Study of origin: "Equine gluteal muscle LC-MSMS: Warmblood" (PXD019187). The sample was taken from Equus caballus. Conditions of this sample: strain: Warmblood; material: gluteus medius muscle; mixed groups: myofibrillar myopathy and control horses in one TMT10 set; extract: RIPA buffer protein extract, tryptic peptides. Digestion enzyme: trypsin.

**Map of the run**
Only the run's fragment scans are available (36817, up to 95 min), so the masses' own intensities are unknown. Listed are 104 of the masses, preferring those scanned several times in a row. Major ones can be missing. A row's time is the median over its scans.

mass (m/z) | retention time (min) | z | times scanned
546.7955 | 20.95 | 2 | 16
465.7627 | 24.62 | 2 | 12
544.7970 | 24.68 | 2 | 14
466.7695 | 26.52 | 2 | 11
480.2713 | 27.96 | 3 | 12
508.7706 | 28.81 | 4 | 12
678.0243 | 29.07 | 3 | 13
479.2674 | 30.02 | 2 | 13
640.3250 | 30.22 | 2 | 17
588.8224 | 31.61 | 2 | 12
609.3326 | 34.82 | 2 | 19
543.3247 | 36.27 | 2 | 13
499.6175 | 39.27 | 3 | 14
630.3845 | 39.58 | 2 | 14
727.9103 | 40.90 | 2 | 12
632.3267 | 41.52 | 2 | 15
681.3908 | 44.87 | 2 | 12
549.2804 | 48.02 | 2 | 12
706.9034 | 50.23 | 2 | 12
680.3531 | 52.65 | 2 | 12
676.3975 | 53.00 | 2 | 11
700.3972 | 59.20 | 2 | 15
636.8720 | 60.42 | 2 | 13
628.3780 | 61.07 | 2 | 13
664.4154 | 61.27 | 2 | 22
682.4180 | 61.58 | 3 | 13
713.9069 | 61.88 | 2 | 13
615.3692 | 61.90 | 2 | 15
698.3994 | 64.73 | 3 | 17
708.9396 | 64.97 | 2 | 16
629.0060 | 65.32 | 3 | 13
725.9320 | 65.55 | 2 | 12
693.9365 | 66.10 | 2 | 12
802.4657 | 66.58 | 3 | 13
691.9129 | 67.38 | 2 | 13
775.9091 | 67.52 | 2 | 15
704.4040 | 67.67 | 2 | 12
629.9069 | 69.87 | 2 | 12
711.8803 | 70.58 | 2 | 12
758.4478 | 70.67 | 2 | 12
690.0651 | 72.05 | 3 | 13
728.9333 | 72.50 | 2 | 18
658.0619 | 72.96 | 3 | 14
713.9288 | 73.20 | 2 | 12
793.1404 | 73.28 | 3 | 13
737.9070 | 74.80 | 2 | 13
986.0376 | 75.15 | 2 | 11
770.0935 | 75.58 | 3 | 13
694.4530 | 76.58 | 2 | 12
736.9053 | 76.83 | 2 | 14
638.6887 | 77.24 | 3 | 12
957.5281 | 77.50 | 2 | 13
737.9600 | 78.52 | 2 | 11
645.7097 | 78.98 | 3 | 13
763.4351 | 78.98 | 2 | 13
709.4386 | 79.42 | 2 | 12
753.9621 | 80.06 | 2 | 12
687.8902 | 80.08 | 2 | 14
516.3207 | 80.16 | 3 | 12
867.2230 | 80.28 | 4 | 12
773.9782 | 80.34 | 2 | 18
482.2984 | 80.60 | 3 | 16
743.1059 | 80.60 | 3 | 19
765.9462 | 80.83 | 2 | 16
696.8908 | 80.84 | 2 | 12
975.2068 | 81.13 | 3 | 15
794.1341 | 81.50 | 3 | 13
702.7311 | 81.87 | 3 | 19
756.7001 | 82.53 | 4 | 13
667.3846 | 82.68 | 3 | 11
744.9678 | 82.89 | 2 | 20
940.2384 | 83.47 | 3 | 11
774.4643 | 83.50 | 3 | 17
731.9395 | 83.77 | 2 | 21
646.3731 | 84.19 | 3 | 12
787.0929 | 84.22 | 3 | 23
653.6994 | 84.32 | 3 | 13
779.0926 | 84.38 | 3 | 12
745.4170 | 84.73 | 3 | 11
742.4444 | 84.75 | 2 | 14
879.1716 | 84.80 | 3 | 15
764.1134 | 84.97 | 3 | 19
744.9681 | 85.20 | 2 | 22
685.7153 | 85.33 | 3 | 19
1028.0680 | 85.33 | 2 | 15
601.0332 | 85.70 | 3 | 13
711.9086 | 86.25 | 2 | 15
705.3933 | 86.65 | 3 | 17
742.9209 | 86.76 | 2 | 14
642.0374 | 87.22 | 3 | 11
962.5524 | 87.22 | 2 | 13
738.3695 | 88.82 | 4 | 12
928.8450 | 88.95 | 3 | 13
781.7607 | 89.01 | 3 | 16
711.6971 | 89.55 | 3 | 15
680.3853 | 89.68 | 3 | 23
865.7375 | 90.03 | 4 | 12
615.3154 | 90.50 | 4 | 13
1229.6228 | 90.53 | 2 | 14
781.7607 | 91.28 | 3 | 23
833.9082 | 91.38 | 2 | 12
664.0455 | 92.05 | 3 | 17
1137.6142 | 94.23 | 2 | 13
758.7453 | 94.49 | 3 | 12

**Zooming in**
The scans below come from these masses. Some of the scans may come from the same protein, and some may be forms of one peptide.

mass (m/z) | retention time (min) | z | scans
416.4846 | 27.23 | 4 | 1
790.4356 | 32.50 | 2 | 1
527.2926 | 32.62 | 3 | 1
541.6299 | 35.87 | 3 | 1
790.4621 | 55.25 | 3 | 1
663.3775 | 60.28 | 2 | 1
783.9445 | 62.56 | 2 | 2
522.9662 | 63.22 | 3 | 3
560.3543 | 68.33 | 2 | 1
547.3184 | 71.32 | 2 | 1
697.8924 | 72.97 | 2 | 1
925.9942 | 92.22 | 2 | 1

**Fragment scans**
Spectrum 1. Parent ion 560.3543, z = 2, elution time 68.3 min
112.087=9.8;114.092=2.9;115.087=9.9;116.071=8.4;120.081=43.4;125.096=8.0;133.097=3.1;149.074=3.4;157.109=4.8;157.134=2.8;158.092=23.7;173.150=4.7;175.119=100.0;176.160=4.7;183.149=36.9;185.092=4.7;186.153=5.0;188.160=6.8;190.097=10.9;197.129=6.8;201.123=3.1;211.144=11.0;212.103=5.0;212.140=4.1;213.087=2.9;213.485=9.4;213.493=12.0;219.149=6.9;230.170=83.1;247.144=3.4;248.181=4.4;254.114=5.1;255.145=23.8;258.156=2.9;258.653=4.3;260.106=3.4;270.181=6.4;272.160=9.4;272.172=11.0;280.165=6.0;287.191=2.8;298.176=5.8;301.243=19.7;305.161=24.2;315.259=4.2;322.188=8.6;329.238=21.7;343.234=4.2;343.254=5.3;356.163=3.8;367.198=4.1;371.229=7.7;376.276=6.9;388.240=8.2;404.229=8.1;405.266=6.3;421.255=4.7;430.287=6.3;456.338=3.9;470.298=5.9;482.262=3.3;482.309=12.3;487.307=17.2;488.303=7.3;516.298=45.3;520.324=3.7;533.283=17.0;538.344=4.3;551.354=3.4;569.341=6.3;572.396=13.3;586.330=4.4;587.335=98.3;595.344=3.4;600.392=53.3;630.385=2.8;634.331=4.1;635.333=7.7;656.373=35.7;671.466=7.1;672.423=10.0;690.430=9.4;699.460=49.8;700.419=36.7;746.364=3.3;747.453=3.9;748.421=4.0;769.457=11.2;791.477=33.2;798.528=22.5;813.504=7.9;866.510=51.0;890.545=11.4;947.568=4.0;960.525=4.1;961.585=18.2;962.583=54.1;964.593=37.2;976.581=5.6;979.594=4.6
Fragment matches:
- 112.087: imm(R-NH3)
- 120.081: imm(F)
- 157.109: y1-H2O
- 158.092: y1-NH3
- 175.119: y1
- 230.170: intact tag
- 270.181: int GLV
- 272.160: int TGL
- 301.243: a1
- 305.161: y2-NH3
- 322.188: y2
- 329.238: b1
- 371.229: int TGLV
- 404.229: y3-NH3
- 421.255: y3
- 430.287: b2
- 487.307: b3
- 488.303: b3+i
- 520.324: y4
- 551.354: p-H2O^2
- 572.396: a4
- 600.392: b4
- 671.466: a5
- 690.430: y6
- 699.460: b5
- 791.477: y7
- 798.528: b6
Possible sequences:
  (tmt)-VTGLVVFR | 0.99

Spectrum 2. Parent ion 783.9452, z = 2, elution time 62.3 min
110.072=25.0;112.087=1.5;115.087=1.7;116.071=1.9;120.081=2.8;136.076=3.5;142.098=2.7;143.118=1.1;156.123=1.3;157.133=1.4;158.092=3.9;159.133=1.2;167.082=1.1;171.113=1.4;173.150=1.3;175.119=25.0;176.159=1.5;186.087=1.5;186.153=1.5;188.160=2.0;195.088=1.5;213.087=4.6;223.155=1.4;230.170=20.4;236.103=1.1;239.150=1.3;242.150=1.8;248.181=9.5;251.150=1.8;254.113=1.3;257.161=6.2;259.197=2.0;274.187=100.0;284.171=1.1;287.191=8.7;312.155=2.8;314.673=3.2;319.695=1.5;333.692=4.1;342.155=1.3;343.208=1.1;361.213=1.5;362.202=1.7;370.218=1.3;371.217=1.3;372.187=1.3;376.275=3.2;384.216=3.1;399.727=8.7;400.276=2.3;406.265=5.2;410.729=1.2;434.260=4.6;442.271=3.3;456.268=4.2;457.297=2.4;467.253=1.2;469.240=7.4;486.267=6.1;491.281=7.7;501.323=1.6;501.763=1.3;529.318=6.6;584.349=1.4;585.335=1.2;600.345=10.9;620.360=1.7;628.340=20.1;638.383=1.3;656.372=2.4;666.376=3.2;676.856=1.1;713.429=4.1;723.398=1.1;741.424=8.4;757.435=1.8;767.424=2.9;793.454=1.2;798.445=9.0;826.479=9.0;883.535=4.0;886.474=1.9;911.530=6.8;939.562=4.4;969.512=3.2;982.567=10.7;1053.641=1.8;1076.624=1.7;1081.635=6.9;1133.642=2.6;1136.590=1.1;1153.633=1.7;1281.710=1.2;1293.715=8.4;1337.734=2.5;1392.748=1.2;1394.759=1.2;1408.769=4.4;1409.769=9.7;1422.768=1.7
Fragment matches:
- 110.072: imm(H)
- 112.087: imm(R-NH3)
- 120.081: imm(F)
- 143.118: int IG-CO
- 158.092: y1-NH3
- 171.113: int IG
- 175.119: y1
- 195.088: int GH
- 213.087: int PD
- 223.155: int HI-CO
- 230.170: intact tag
- 242.150: int GIA
- 251.150: int HI
- 257.161: y2-NH3
- 259.197: a1
- 274.187: y2
- 287.191: b1
- 312.155: int VPD
- 342.155: int FGH
- 372.187: y3-NH3
- 399.727: b6^2
- 406.265: a2
- 434.260: b2
- 456.268: b7^2
- 469.240: y4-NH3
- 486.267: y4
- 491.281: b3
- 585.335: y5
- 600.345: a4
- 628.340: b4
- 656.372: y6
- 713.429: a5
- 741.424: b5
- 798.445: b6
- 826.479: y8
- 883.535: a7
- 911.530: b7
- 939.562: y9
- 982.567: b8
- 1053.641: a9
- 1076.624: y10
- 1081.635: b9
- 1133.642: y11
- 1293.715: b11
Possible sequences:
  (tmt)-GFGHIGIAVPDVR | 0.99

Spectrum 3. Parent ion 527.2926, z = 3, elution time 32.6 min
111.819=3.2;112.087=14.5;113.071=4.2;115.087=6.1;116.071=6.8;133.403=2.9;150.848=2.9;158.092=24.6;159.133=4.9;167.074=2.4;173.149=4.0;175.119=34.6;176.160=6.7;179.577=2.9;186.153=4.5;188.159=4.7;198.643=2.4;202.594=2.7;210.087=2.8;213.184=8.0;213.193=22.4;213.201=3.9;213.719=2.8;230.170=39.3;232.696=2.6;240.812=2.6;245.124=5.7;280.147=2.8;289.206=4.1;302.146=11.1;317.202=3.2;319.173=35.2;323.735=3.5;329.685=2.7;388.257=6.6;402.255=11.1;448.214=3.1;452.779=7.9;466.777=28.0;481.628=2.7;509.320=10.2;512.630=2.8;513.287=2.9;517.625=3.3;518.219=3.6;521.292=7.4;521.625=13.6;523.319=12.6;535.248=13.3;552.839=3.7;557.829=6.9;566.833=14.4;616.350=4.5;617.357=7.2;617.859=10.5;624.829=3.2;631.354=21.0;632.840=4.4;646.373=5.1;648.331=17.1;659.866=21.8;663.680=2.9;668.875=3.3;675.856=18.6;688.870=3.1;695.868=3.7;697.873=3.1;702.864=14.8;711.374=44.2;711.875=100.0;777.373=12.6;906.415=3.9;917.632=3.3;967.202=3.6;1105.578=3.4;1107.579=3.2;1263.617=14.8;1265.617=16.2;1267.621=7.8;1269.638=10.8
Fragment matches:
- 112.087: imm(R-NH3)
- 158.092: y1-NH3
- 175.119: y1
- 230.170: intact tag
- 245.124: y2-NH3
- 289.206: a1
- 302.146: y3-NH3
- 317.202: b1
- 319.173: y3
- 402.255: b3^2
- 448.214: y4
- 466.777: b4^2
- 518.219: y5-NH3
- 521.292: p-H2O^3
- 521.625: p-H2O^3+i
- 523.319: b5^2
- 535.248: y5
- 557.829: b6-H2O^2
- 566.833: b6^2
- 616.350: int K(tmt)EE
- 631.354: b7^2
- 648.331: y6
- 659.866: b8^2
- 777.373: y7
- 906.415: y8
Possible sequences:
  (tmt)-SK(tmt)EELSEGSR | 0.99

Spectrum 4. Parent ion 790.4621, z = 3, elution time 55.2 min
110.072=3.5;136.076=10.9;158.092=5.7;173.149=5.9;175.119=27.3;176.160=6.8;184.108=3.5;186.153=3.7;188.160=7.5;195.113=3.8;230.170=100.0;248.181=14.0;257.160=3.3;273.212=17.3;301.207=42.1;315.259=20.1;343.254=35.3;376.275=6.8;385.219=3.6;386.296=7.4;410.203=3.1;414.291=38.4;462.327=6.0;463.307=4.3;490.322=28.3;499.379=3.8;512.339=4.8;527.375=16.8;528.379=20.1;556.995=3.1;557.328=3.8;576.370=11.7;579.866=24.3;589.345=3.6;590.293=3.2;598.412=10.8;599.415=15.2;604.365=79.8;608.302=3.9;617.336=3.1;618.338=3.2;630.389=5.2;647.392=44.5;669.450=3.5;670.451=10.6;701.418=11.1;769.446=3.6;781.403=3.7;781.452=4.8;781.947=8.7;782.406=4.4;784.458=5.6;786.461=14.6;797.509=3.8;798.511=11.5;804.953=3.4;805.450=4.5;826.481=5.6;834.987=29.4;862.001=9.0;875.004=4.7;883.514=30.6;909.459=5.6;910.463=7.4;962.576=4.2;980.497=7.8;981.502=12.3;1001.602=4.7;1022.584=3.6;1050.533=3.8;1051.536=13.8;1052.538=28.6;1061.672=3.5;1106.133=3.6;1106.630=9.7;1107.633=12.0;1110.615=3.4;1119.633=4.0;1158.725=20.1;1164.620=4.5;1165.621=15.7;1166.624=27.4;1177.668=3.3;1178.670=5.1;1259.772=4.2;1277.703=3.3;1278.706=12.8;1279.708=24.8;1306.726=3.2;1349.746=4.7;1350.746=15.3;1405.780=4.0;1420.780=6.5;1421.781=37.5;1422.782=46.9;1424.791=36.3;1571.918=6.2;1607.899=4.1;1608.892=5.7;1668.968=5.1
Fragment matches:
- 230.170: intact tag
- 315.259: a1
- 343.254: b1
- 376.275: y1
- 410.203: int PPTN
- 462.327: a2
- 463.307: y2
- 490.322: b2
- 512.339: int PGK(tmt)
- 576.370: a3
- 579.866: y7^2
- 589.345: y13^3
- 604.365: b3
- 608.302: int PPPTNT
- 630.389: y8^2
- 647.392: y4
- 701.418: b4
- 784.458: p-H2O^3
- 786.461: y11^2
- 826.481: y12-NH3^2
- 834.987: y12^2
- 862.001: b12^2
- 875.004: y13-NH3^2
- 883.514: y13^2
- 1061.672: y6
- 1110.615: b8
- 1158.725: y7
- 1259.772: y8
- 1571.918: y11
- 1668.968: y12
Possible sequences:
  (tmt)-LFNPPPTNTPGK(tmt)PSSK(tmt) | 0.99
Further peaks fit a co-eluting peptide: (tmt)-ALIAAQYSGAQVR (2+, m/z 788.95): y1 175.119, b2 414.291, b3 527.375, b4 598.412, y6 617.336, b5 669.450, b6 797.509, y10 1050.533

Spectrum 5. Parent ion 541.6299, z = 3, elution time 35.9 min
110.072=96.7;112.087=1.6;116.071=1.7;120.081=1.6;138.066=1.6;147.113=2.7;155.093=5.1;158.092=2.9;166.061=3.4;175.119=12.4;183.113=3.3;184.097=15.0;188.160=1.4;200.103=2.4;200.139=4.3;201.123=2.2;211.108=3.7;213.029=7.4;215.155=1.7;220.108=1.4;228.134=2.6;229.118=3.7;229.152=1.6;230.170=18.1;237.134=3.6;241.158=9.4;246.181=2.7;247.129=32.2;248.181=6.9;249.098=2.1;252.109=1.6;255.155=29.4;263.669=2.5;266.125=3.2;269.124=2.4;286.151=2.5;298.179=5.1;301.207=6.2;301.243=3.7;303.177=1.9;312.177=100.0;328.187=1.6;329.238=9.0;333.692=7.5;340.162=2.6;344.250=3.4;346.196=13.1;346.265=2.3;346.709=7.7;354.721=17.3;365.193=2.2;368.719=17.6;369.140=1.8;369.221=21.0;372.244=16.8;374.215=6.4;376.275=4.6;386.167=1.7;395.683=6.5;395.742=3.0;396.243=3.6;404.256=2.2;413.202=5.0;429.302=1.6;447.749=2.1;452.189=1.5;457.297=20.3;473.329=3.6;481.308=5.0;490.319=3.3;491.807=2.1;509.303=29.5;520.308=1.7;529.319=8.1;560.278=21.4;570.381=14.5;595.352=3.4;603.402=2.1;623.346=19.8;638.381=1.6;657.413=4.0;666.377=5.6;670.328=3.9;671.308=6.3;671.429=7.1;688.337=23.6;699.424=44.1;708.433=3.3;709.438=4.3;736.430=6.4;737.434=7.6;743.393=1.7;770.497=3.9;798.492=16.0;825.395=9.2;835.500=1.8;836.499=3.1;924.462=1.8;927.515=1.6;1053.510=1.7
Fragment matches:
- 110.072: imm(H)
- 112.087: imm(R-NH3)
- 158.092: y1-NH3
- 175.119: y1
- 230.170: intact tag
- 286.151: y2-NH3
- 301.243: a1
- 303.177: y2
- 329.238: b1
- 365.193: int VHQ
- 374.215: y3
- 386.167: int QGEA
- 413.202: y7^2
- 429.302: a2
- 452.189: int HQGE
- 457.297: b2
- 560.278: y5
- 570.381: b3
- 670.328: y6-H2O
- 671.308: y6-NH3
- 671.429: a4
- 688.337: y6
- 699.424: b4
- 770.497: a5
- 798.492: b5
- 825.395: y7
- 924.462: y8
- 1053.510: y9
Possible sequences:
  (tmt)-VQLEVHQGEAQR | 0.99

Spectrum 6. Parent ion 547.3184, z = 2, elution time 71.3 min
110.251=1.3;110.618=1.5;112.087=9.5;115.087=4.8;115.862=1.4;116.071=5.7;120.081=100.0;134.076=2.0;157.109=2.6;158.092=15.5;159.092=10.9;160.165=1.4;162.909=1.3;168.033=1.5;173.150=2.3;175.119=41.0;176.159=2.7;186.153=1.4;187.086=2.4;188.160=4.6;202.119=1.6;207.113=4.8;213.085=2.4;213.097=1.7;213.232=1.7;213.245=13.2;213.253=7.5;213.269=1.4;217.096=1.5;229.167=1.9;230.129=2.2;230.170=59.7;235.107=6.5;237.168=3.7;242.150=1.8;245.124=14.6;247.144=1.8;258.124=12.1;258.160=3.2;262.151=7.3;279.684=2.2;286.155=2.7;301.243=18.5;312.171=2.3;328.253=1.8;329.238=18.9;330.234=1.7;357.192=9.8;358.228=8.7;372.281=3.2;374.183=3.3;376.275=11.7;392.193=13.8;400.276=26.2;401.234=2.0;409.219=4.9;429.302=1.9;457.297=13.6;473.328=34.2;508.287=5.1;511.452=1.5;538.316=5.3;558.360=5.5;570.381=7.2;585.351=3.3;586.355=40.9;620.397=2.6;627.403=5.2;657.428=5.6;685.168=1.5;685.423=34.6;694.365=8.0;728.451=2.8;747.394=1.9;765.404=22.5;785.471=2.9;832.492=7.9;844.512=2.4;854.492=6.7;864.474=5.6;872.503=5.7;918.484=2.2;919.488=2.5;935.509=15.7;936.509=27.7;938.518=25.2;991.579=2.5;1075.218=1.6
Fragment matches:
- 112.087: imm(R-NH3)
- 120.081: imm(F)
- 157.109: y1-H2O
- 158.092: y1-NH3
- 159.092: imm(W)
- 175.119: y1
- 207.113: int FS-CO
- 217.096: int FS-H2O
- 230.129: int AW-CO
- 230.170: intact tag
- 235.107: int FS
- 245.124: y2-NH3
- 247.144: int VF
- 258.124: int AW
- 258.160: int WV-CO
- 262.151: y2
- 286.155: int WV
- 301.243: a1
- 329.238: b1
- 357.192: int AWV
- 372.281: a2
- 392.193: y3-NH3
- 400.276: b2
- 409.219: y3
- 508.287: y4
- 538.316: p-H2O^2
- 558.360: a3
- 586.355: b3
- 657.428: a4
- 685.423: b4
- 694.365: y5
- 747.394: y6-H2O
- 765.404: y6
- 832.492: b5
Possible sequences:
  (tmt)-VAWVFSR | 0.99

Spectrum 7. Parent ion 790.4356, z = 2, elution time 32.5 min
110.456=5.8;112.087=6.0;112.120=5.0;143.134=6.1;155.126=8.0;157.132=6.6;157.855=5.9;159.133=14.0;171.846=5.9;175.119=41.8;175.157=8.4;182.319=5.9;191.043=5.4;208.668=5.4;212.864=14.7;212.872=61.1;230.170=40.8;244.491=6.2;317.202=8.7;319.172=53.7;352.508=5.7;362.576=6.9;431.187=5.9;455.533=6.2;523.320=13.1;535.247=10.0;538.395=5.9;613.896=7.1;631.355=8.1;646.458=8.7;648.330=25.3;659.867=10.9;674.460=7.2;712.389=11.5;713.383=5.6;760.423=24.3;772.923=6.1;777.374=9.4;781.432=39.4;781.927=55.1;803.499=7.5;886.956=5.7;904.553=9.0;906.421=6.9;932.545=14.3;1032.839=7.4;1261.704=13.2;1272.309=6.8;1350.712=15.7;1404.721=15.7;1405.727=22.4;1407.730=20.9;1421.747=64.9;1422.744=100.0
Same neutral mass as scan 3, at another charge and at about the same time. Recurring here: scan 3's b7^2, b8^2, y1, y3, y5, y6, y7 and y8.
Fragment matches:
- 112.087: imm(R-NH3)
- 175.119: y1
- 230.170: intact tag
- 317.202: b1
- 319.172: y3
- 431.187: y4-NH3
- 523.320: b5^2
- 535.247: y5
- 631.355: b7^2
- 648.330: y6
- 659.867: b8^2
- 674.460: b2
- 777.374: y7
- 781.432: p-H2O^2
- 781.927: p-NH3^2
- 803.499: b3
- 904.553: a4
- 906.421: y8
- 932.545: b4
- 1261.704: b7
Possible sequences:
  (tmt)-SK(tmt)EELSEGSR | 0.99

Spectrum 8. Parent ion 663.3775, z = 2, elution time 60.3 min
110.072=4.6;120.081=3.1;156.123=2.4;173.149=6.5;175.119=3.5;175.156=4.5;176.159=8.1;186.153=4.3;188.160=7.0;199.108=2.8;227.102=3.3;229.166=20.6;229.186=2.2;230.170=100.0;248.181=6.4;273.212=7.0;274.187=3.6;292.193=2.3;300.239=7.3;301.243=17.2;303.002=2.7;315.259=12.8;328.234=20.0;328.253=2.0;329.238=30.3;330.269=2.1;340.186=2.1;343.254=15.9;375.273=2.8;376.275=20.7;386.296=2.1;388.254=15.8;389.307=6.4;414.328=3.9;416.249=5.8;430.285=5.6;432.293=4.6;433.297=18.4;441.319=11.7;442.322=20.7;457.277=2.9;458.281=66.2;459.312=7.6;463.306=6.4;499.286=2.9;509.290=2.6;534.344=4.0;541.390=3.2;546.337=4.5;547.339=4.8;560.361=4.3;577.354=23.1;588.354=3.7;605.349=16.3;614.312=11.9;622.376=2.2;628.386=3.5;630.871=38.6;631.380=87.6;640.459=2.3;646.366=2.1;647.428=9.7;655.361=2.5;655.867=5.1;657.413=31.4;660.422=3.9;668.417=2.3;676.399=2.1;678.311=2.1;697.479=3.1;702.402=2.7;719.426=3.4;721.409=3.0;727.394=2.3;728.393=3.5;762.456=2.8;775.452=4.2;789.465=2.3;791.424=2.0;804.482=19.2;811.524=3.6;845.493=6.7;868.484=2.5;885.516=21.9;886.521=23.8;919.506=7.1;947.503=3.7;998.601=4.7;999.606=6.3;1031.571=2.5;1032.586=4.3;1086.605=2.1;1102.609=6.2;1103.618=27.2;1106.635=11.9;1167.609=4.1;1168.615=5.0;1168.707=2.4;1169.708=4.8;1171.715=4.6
Fragment matches:
- 120.081: imm(F)
- 230.170: intact tag
- 315.259: a1
- 343.254: b1
- 376.275: y1
- 430.285: a2
- 458.281: b2
- 459.312: y2-CH4SO
- 560.361: y3-CH4SO
- 577.354: a3
- 605.349: b3
- 631.380: p-CH4SO^2
- 657.413: y4-CH4SO
- 702.402: b4
- 721.409: y4
- 804.482: y5-CH4SO
- 868.484: y5
- 919.506: y6-CH4SO
Possible sequences:
  (tmt)-LDFPTM(ox)K(tmt) | 0.99

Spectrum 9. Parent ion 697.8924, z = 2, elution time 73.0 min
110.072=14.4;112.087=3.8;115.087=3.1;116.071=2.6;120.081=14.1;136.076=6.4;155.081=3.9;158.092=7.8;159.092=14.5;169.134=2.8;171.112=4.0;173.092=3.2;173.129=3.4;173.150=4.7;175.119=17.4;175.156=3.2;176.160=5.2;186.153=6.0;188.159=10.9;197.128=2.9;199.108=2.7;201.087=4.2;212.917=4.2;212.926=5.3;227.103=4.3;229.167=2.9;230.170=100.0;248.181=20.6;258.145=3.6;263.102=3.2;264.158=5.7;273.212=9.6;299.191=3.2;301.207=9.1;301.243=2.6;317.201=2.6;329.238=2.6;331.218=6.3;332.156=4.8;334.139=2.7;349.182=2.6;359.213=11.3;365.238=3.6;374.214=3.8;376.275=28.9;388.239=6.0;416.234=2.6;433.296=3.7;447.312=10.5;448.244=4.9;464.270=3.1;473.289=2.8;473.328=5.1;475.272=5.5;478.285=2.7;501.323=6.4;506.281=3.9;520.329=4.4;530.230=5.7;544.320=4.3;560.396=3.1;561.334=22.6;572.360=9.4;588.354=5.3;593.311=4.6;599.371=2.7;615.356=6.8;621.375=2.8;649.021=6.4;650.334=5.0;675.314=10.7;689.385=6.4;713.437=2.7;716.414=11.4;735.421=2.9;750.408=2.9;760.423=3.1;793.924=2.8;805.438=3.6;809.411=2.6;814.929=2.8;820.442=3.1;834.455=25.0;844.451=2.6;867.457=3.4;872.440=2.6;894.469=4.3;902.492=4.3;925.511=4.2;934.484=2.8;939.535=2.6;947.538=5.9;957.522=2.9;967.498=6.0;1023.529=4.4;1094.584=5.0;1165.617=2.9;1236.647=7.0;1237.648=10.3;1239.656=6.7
Fragment matches:
- 112.087: imm(R-NH3)
- 120.081: imm(F)
- 158.092: y1-NH3
- 175.119: y1
- 230.170: intact tag
- 273.212: a1
- 301.207: b1
- 332.156: y3-NH3
- 334.139: int AFD
- 349.182: y3
- 388.239: b2
- 473.328: a3
- 501.323: b3
- 561.334: y5
- 572.360: b4
- 689.385: p-NH3^2
- 834.455: b6
- 894.469: y8
- 947.538: b7
- 1094.584: y10
Possible sequences:
  (tmt)-ASLAFDLVSSR | 0.99

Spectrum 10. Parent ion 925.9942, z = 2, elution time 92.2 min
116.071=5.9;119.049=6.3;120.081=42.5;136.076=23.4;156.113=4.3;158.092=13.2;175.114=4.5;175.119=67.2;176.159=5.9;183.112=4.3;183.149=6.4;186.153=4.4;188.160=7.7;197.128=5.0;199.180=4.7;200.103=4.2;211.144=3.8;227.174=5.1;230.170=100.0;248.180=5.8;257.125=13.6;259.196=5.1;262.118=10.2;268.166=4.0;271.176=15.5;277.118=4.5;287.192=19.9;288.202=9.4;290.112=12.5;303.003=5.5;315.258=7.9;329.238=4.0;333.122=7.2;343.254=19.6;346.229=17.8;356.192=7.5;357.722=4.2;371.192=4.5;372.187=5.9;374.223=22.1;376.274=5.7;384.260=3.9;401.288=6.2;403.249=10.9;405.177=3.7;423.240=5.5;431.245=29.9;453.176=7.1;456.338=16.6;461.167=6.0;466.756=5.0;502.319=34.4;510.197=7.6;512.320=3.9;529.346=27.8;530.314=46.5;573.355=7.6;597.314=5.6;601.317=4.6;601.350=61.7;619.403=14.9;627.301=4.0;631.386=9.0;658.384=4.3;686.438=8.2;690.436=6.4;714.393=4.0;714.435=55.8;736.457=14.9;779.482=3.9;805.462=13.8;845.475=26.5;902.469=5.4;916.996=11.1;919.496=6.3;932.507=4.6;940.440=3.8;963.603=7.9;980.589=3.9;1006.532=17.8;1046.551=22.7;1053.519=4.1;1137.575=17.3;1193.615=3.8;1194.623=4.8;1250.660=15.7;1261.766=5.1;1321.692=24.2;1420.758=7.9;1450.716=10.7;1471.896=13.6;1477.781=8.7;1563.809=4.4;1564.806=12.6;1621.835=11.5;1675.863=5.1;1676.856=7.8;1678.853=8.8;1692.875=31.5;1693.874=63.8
Fragment matches:
- 120.081: imm(F)
- 158.092: y1-NH3
- 175.119: y1
- 199.180: int LL-CO
- 227.174: int LL
- 230.170: intact tag
- 259.196: a1
- 262.118: int NF
- 271.176: y2-NH3
- 277.118: int FE
- 287.192: b1
- 288.202: y2
- 333.122: int MSN
- 346.229: a2
- 371.192: int EQL
- 374.223: b2
- 384.260: y3-NH3
- 401.288: y3
- 403.249: a3
- 405.177: int FEQ
- 431.245: b3
- 502.319: a4
- 529.346: y4
- 530.314: b4
- 573.355: a5
- 601.350: b5
- 658.384: y5
- 686.438: a6
- 714.435: b6
- 805.462: y6
- 845.475: b7
- 902.469: y7-NH3
- 916.996: p-H2O^2
- 919.496: y7
- 932.507: b8
- 1006.532: y8
- 1046.551: b9
- 1137.575: y9
- 1193.615: b10
- 1194.623: b10+i
- 1250.660: y10
- 1321.692: y11
- 1420.758: y12
- 1450.716: b12
- 1477.781: y13
- 1563.809: b13
- 1564.806: y14
Possible sequences:
  (tmt)-GSGVALMSNFEQLLR | 0.99

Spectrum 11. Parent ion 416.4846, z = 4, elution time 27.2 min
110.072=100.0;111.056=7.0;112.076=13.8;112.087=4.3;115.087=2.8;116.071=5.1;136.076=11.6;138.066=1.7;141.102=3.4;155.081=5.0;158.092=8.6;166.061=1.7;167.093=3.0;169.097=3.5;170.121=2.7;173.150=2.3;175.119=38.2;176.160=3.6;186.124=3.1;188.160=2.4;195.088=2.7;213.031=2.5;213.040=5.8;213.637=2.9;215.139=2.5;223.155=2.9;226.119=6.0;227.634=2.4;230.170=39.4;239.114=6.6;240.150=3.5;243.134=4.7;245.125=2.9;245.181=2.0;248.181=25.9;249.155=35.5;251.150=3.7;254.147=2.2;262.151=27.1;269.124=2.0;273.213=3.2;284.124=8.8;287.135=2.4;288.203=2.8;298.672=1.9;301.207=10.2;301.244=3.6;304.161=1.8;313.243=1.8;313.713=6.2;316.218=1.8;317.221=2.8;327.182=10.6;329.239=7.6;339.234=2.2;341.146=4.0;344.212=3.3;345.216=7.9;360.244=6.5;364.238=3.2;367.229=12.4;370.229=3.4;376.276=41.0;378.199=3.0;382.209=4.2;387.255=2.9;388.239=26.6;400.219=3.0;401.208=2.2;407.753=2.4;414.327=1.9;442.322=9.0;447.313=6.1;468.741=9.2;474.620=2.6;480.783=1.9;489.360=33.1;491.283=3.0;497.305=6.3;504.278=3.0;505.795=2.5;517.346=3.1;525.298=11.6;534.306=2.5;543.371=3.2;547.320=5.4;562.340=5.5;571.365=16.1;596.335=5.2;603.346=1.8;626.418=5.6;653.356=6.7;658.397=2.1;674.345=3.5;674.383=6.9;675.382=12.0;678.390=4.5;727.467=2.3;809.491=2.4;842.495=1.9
Fragment matches:
- 110.072: imm(H)
- 226.119: int AGP
- 230.170: intact tag
- 245.181: y2^2
- 254.147: b3-H2O^2
- 273.213: a1
- 284.124: int PAD
- 298.672: b4^2
- 301.207: b1
- 313.713: y3^2
- 327.182: b5^2
- 341.146: int GPAD
- 360.244: a2
- 364.238: y4^2
- 370.229: b2-H2O
- 376.276: y1
- 388.239: b2
- 468.741: b8^2
- 489.360: y2
- 497.305: a3
- 505.795: y7^2
- 525.298: b3
- 534.306: y8^2
- 596.335: b4
- 626.418: y3
- 653.356: b5
- 727.467: y4
- 842.495: y5
Possible sequences:
  (tmt)-ASHAGPADTHLK(tmt) | 0.99

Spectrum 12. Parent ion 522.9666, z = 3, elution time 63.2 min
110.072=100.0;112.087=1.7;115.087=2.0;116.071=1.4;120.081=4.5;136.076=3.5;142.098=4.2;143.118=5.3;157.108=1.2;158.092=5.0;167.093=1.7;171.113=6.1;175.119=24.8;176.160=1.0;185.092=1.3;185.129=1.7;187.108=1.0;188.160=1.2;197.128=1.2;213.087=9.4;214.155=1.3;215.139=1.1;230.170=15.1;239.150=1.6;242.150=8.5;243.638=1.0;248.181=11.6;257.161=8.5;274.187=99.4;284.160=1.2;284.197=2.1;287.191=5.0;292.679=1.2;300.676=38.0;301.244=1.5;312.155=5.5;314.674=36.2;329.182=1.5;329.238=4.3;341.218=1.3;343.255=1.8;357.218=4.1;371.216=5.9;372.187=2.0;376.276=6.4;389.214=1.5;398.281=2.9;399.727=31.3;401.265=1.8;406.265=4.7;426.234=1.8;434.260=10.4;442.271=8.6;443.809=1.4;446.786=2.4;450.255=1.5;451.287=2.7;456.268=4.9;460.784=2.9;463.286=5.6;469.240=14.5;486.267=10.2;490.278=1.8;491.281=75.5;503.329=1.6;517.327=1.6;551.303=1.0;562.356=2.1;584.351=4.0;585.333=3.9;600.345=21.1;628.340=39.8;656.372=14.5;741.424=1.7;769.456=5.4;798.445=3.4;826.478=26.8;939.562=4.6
The same neutral mass as scan 2, in a different charge state. Recurring here: that scan's b7^2, y1, y2, y4, y5, y6, y8 and y9.
Fragment matches:
- 110.072: imm(H)
- 112.087: imm(R-NH3)
- 120.081: imm(F)
- 143.118: int IG-CO
- 157.108: y1-H2O
- 158.092: y1-NH3
- 171.113: int IG
- 175.119: y1
- 185.092: int PD-CO
- 185.129: int IA
- 197.128: int VP
- 213.087: int PD
- 230.170: intact tag
- 242.150: int GIA
- 243.638: y4^2
- 257.161: y2-NH3
- 274.187: y2
- 284.197: int IGI
- 287.191: b1
- 312.155: int VPD
- 314.674: b4^2
- 341.218: int GIAV
- 371.216: b5^2
- 372.187: y3-NH3
- 389.214: y3
- 399.727: b6^2
- 406.265: a2
- 434.260: b2
- 456.268: b7^2
- 463.286: a3
- 469.240: y4-NH3
- 486.267: y4
- 491.281: b3
- 585.333: y5
- 600.345: a4
- 628.340: b4
- 656.372: y6
- 741.424: b5
- 769.456: y7
- 798.445: b6
- 826.478: y8
- 939.562: y9
Possible sequences:
  (tmt)-GFGHIGIAVPDVR | 0.99

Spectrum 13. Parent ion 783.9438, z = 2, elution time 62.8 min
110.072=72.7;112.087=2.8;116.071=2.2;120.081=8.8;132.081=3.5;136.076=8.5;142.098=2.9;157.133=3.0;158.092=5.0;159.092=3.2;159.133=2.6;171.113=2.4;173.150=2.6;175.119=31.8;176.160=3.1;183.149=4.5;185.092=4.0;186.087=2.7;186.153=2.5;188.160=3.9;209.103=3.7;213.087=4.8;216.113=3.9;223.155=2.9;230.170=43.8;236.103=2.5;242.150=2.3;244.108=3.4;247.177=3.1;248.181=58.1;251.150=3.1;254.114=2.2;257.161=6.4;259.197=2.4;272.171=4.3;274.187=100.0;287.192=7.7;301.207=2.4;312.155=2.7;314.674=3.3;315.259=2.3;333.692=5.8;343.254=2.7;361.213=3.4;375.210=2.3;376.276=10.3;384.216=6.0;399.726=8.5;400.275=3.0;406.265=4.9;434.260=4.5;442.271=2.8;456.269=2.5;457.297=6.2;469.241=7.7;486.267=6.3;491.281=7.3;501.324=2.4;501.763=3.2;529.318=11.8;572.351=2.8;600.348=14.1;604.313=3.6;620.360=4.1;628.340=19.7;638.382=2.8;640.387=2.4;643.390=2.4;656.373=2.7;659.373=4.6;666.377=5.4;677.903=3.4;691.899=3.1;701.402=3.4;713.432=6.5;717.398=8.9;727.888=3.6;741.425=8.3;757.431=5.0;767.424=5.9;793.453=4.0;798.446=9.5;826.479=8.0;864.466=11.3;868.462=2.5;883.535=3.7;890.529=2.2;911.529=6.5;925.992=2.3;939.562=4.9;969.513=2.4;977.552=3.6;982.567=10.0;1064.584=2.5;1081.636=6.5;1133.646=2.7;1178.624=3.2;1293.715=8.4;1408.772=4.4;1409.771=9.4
The same precursor as scan 2. Shared peaks include that scan's b11, y1, y2, y4, y6, y8, y9 and y11.
Fragment matches:
- 110.072: imm(H)
- 112.087: imm(R-NH3)
- 120.081: imm(F)
- 158.092: y1-NH3
- 171.113: int IG
- 175.119: y1
- 185.092: int PD-CO
- 213.087: int PD
- 223.155: int HI-CO
- 230.170: intact tag
- 242.150: int GIA
- 251.150: int HI
- 257.161: y2-NH3
- 259.197: a1
- 274.187: y2
- 287.192: b1
- 312.155: int VPD
- 399.726: b6^2
- 406.265: a2
- 434.260: b2
- 456.269: b7^2
- 469.241: y4-NH3
- 486.267: y4
- 491.281: b3
- 600.348: a4
- 628.340: b4
- 656.373: y6
- 713.432: a5
- 741.425: b5
- 798.446: b6
- 826.479: y8
- 883.535: a7
- 911.529: b7
- 939.562: y9
- 982.567: b8
- 1081.636: b9
- 1133.646: y11
- 1293.715: b11
Possible sequences:
  (tmt)-GFGHIGIAVPDVR | 0.99

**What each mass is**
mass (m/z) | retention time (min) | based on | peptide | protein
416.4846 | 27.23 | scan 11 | (tmt)-ASHAGPADTHLK(tmt) | HOMER2
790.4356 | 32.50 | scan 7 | (tmt)-SK(tmt)EELSEGSR | TMEM38A
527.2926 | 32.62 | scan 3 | (tmt)-SK(tmt)EELSEGSR | TMEM38A
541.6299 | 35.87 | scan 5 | (tmt)-VQLEVHQGEAQR | FYCO1
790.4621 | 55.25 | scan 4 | (tmt)-LFNPPPTNTPGK(tmt)PSSK(tmt) | TAPT1
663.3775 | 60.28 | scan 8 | (tmt)-LDFPTM(ox)K(tmt) | GLO1
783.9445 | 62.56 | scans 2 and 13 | (tmt)-GFGHIGIAVPDVR | GLO1
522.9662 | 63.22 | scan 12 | (tmt)-GFGHIGIAVPDVR | GLO1
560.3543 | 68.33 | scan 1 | (tmt)-VTGLVVFR | SOD3
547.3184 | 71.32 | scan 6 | (tmt)-VAWVFSR | GLO1
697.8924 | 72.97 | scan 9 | (tmt)-ASLAFDLVSSR | TAPT1
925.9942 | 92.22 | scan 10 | (tmt)-GSGVALMSNFEQLLR | TMEM38A

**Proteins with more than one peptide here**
- Scans 2, 6, 8, 12 and 13: 3 peptides of Lactoylglutathione lyase (GLO1, A0A9L0SIU8). These scans cover residues 69-75, 97-103 and 132-144 of its 192 residues.
- Scans 3, 7 and 10: 2 peptides of Trimeric intracellular cation channel type A (TMEM38A, F6RXY9). These scans cover residues 155-169 and 281-290 of its 298 residues.
- Scans 4 and 9: 2 peptides of Transmembrane anterior posterior transformation 1 (TAPT1, A0A9L0RV75). These scans cover residues 456-466 and 547-562 of its 643 residues.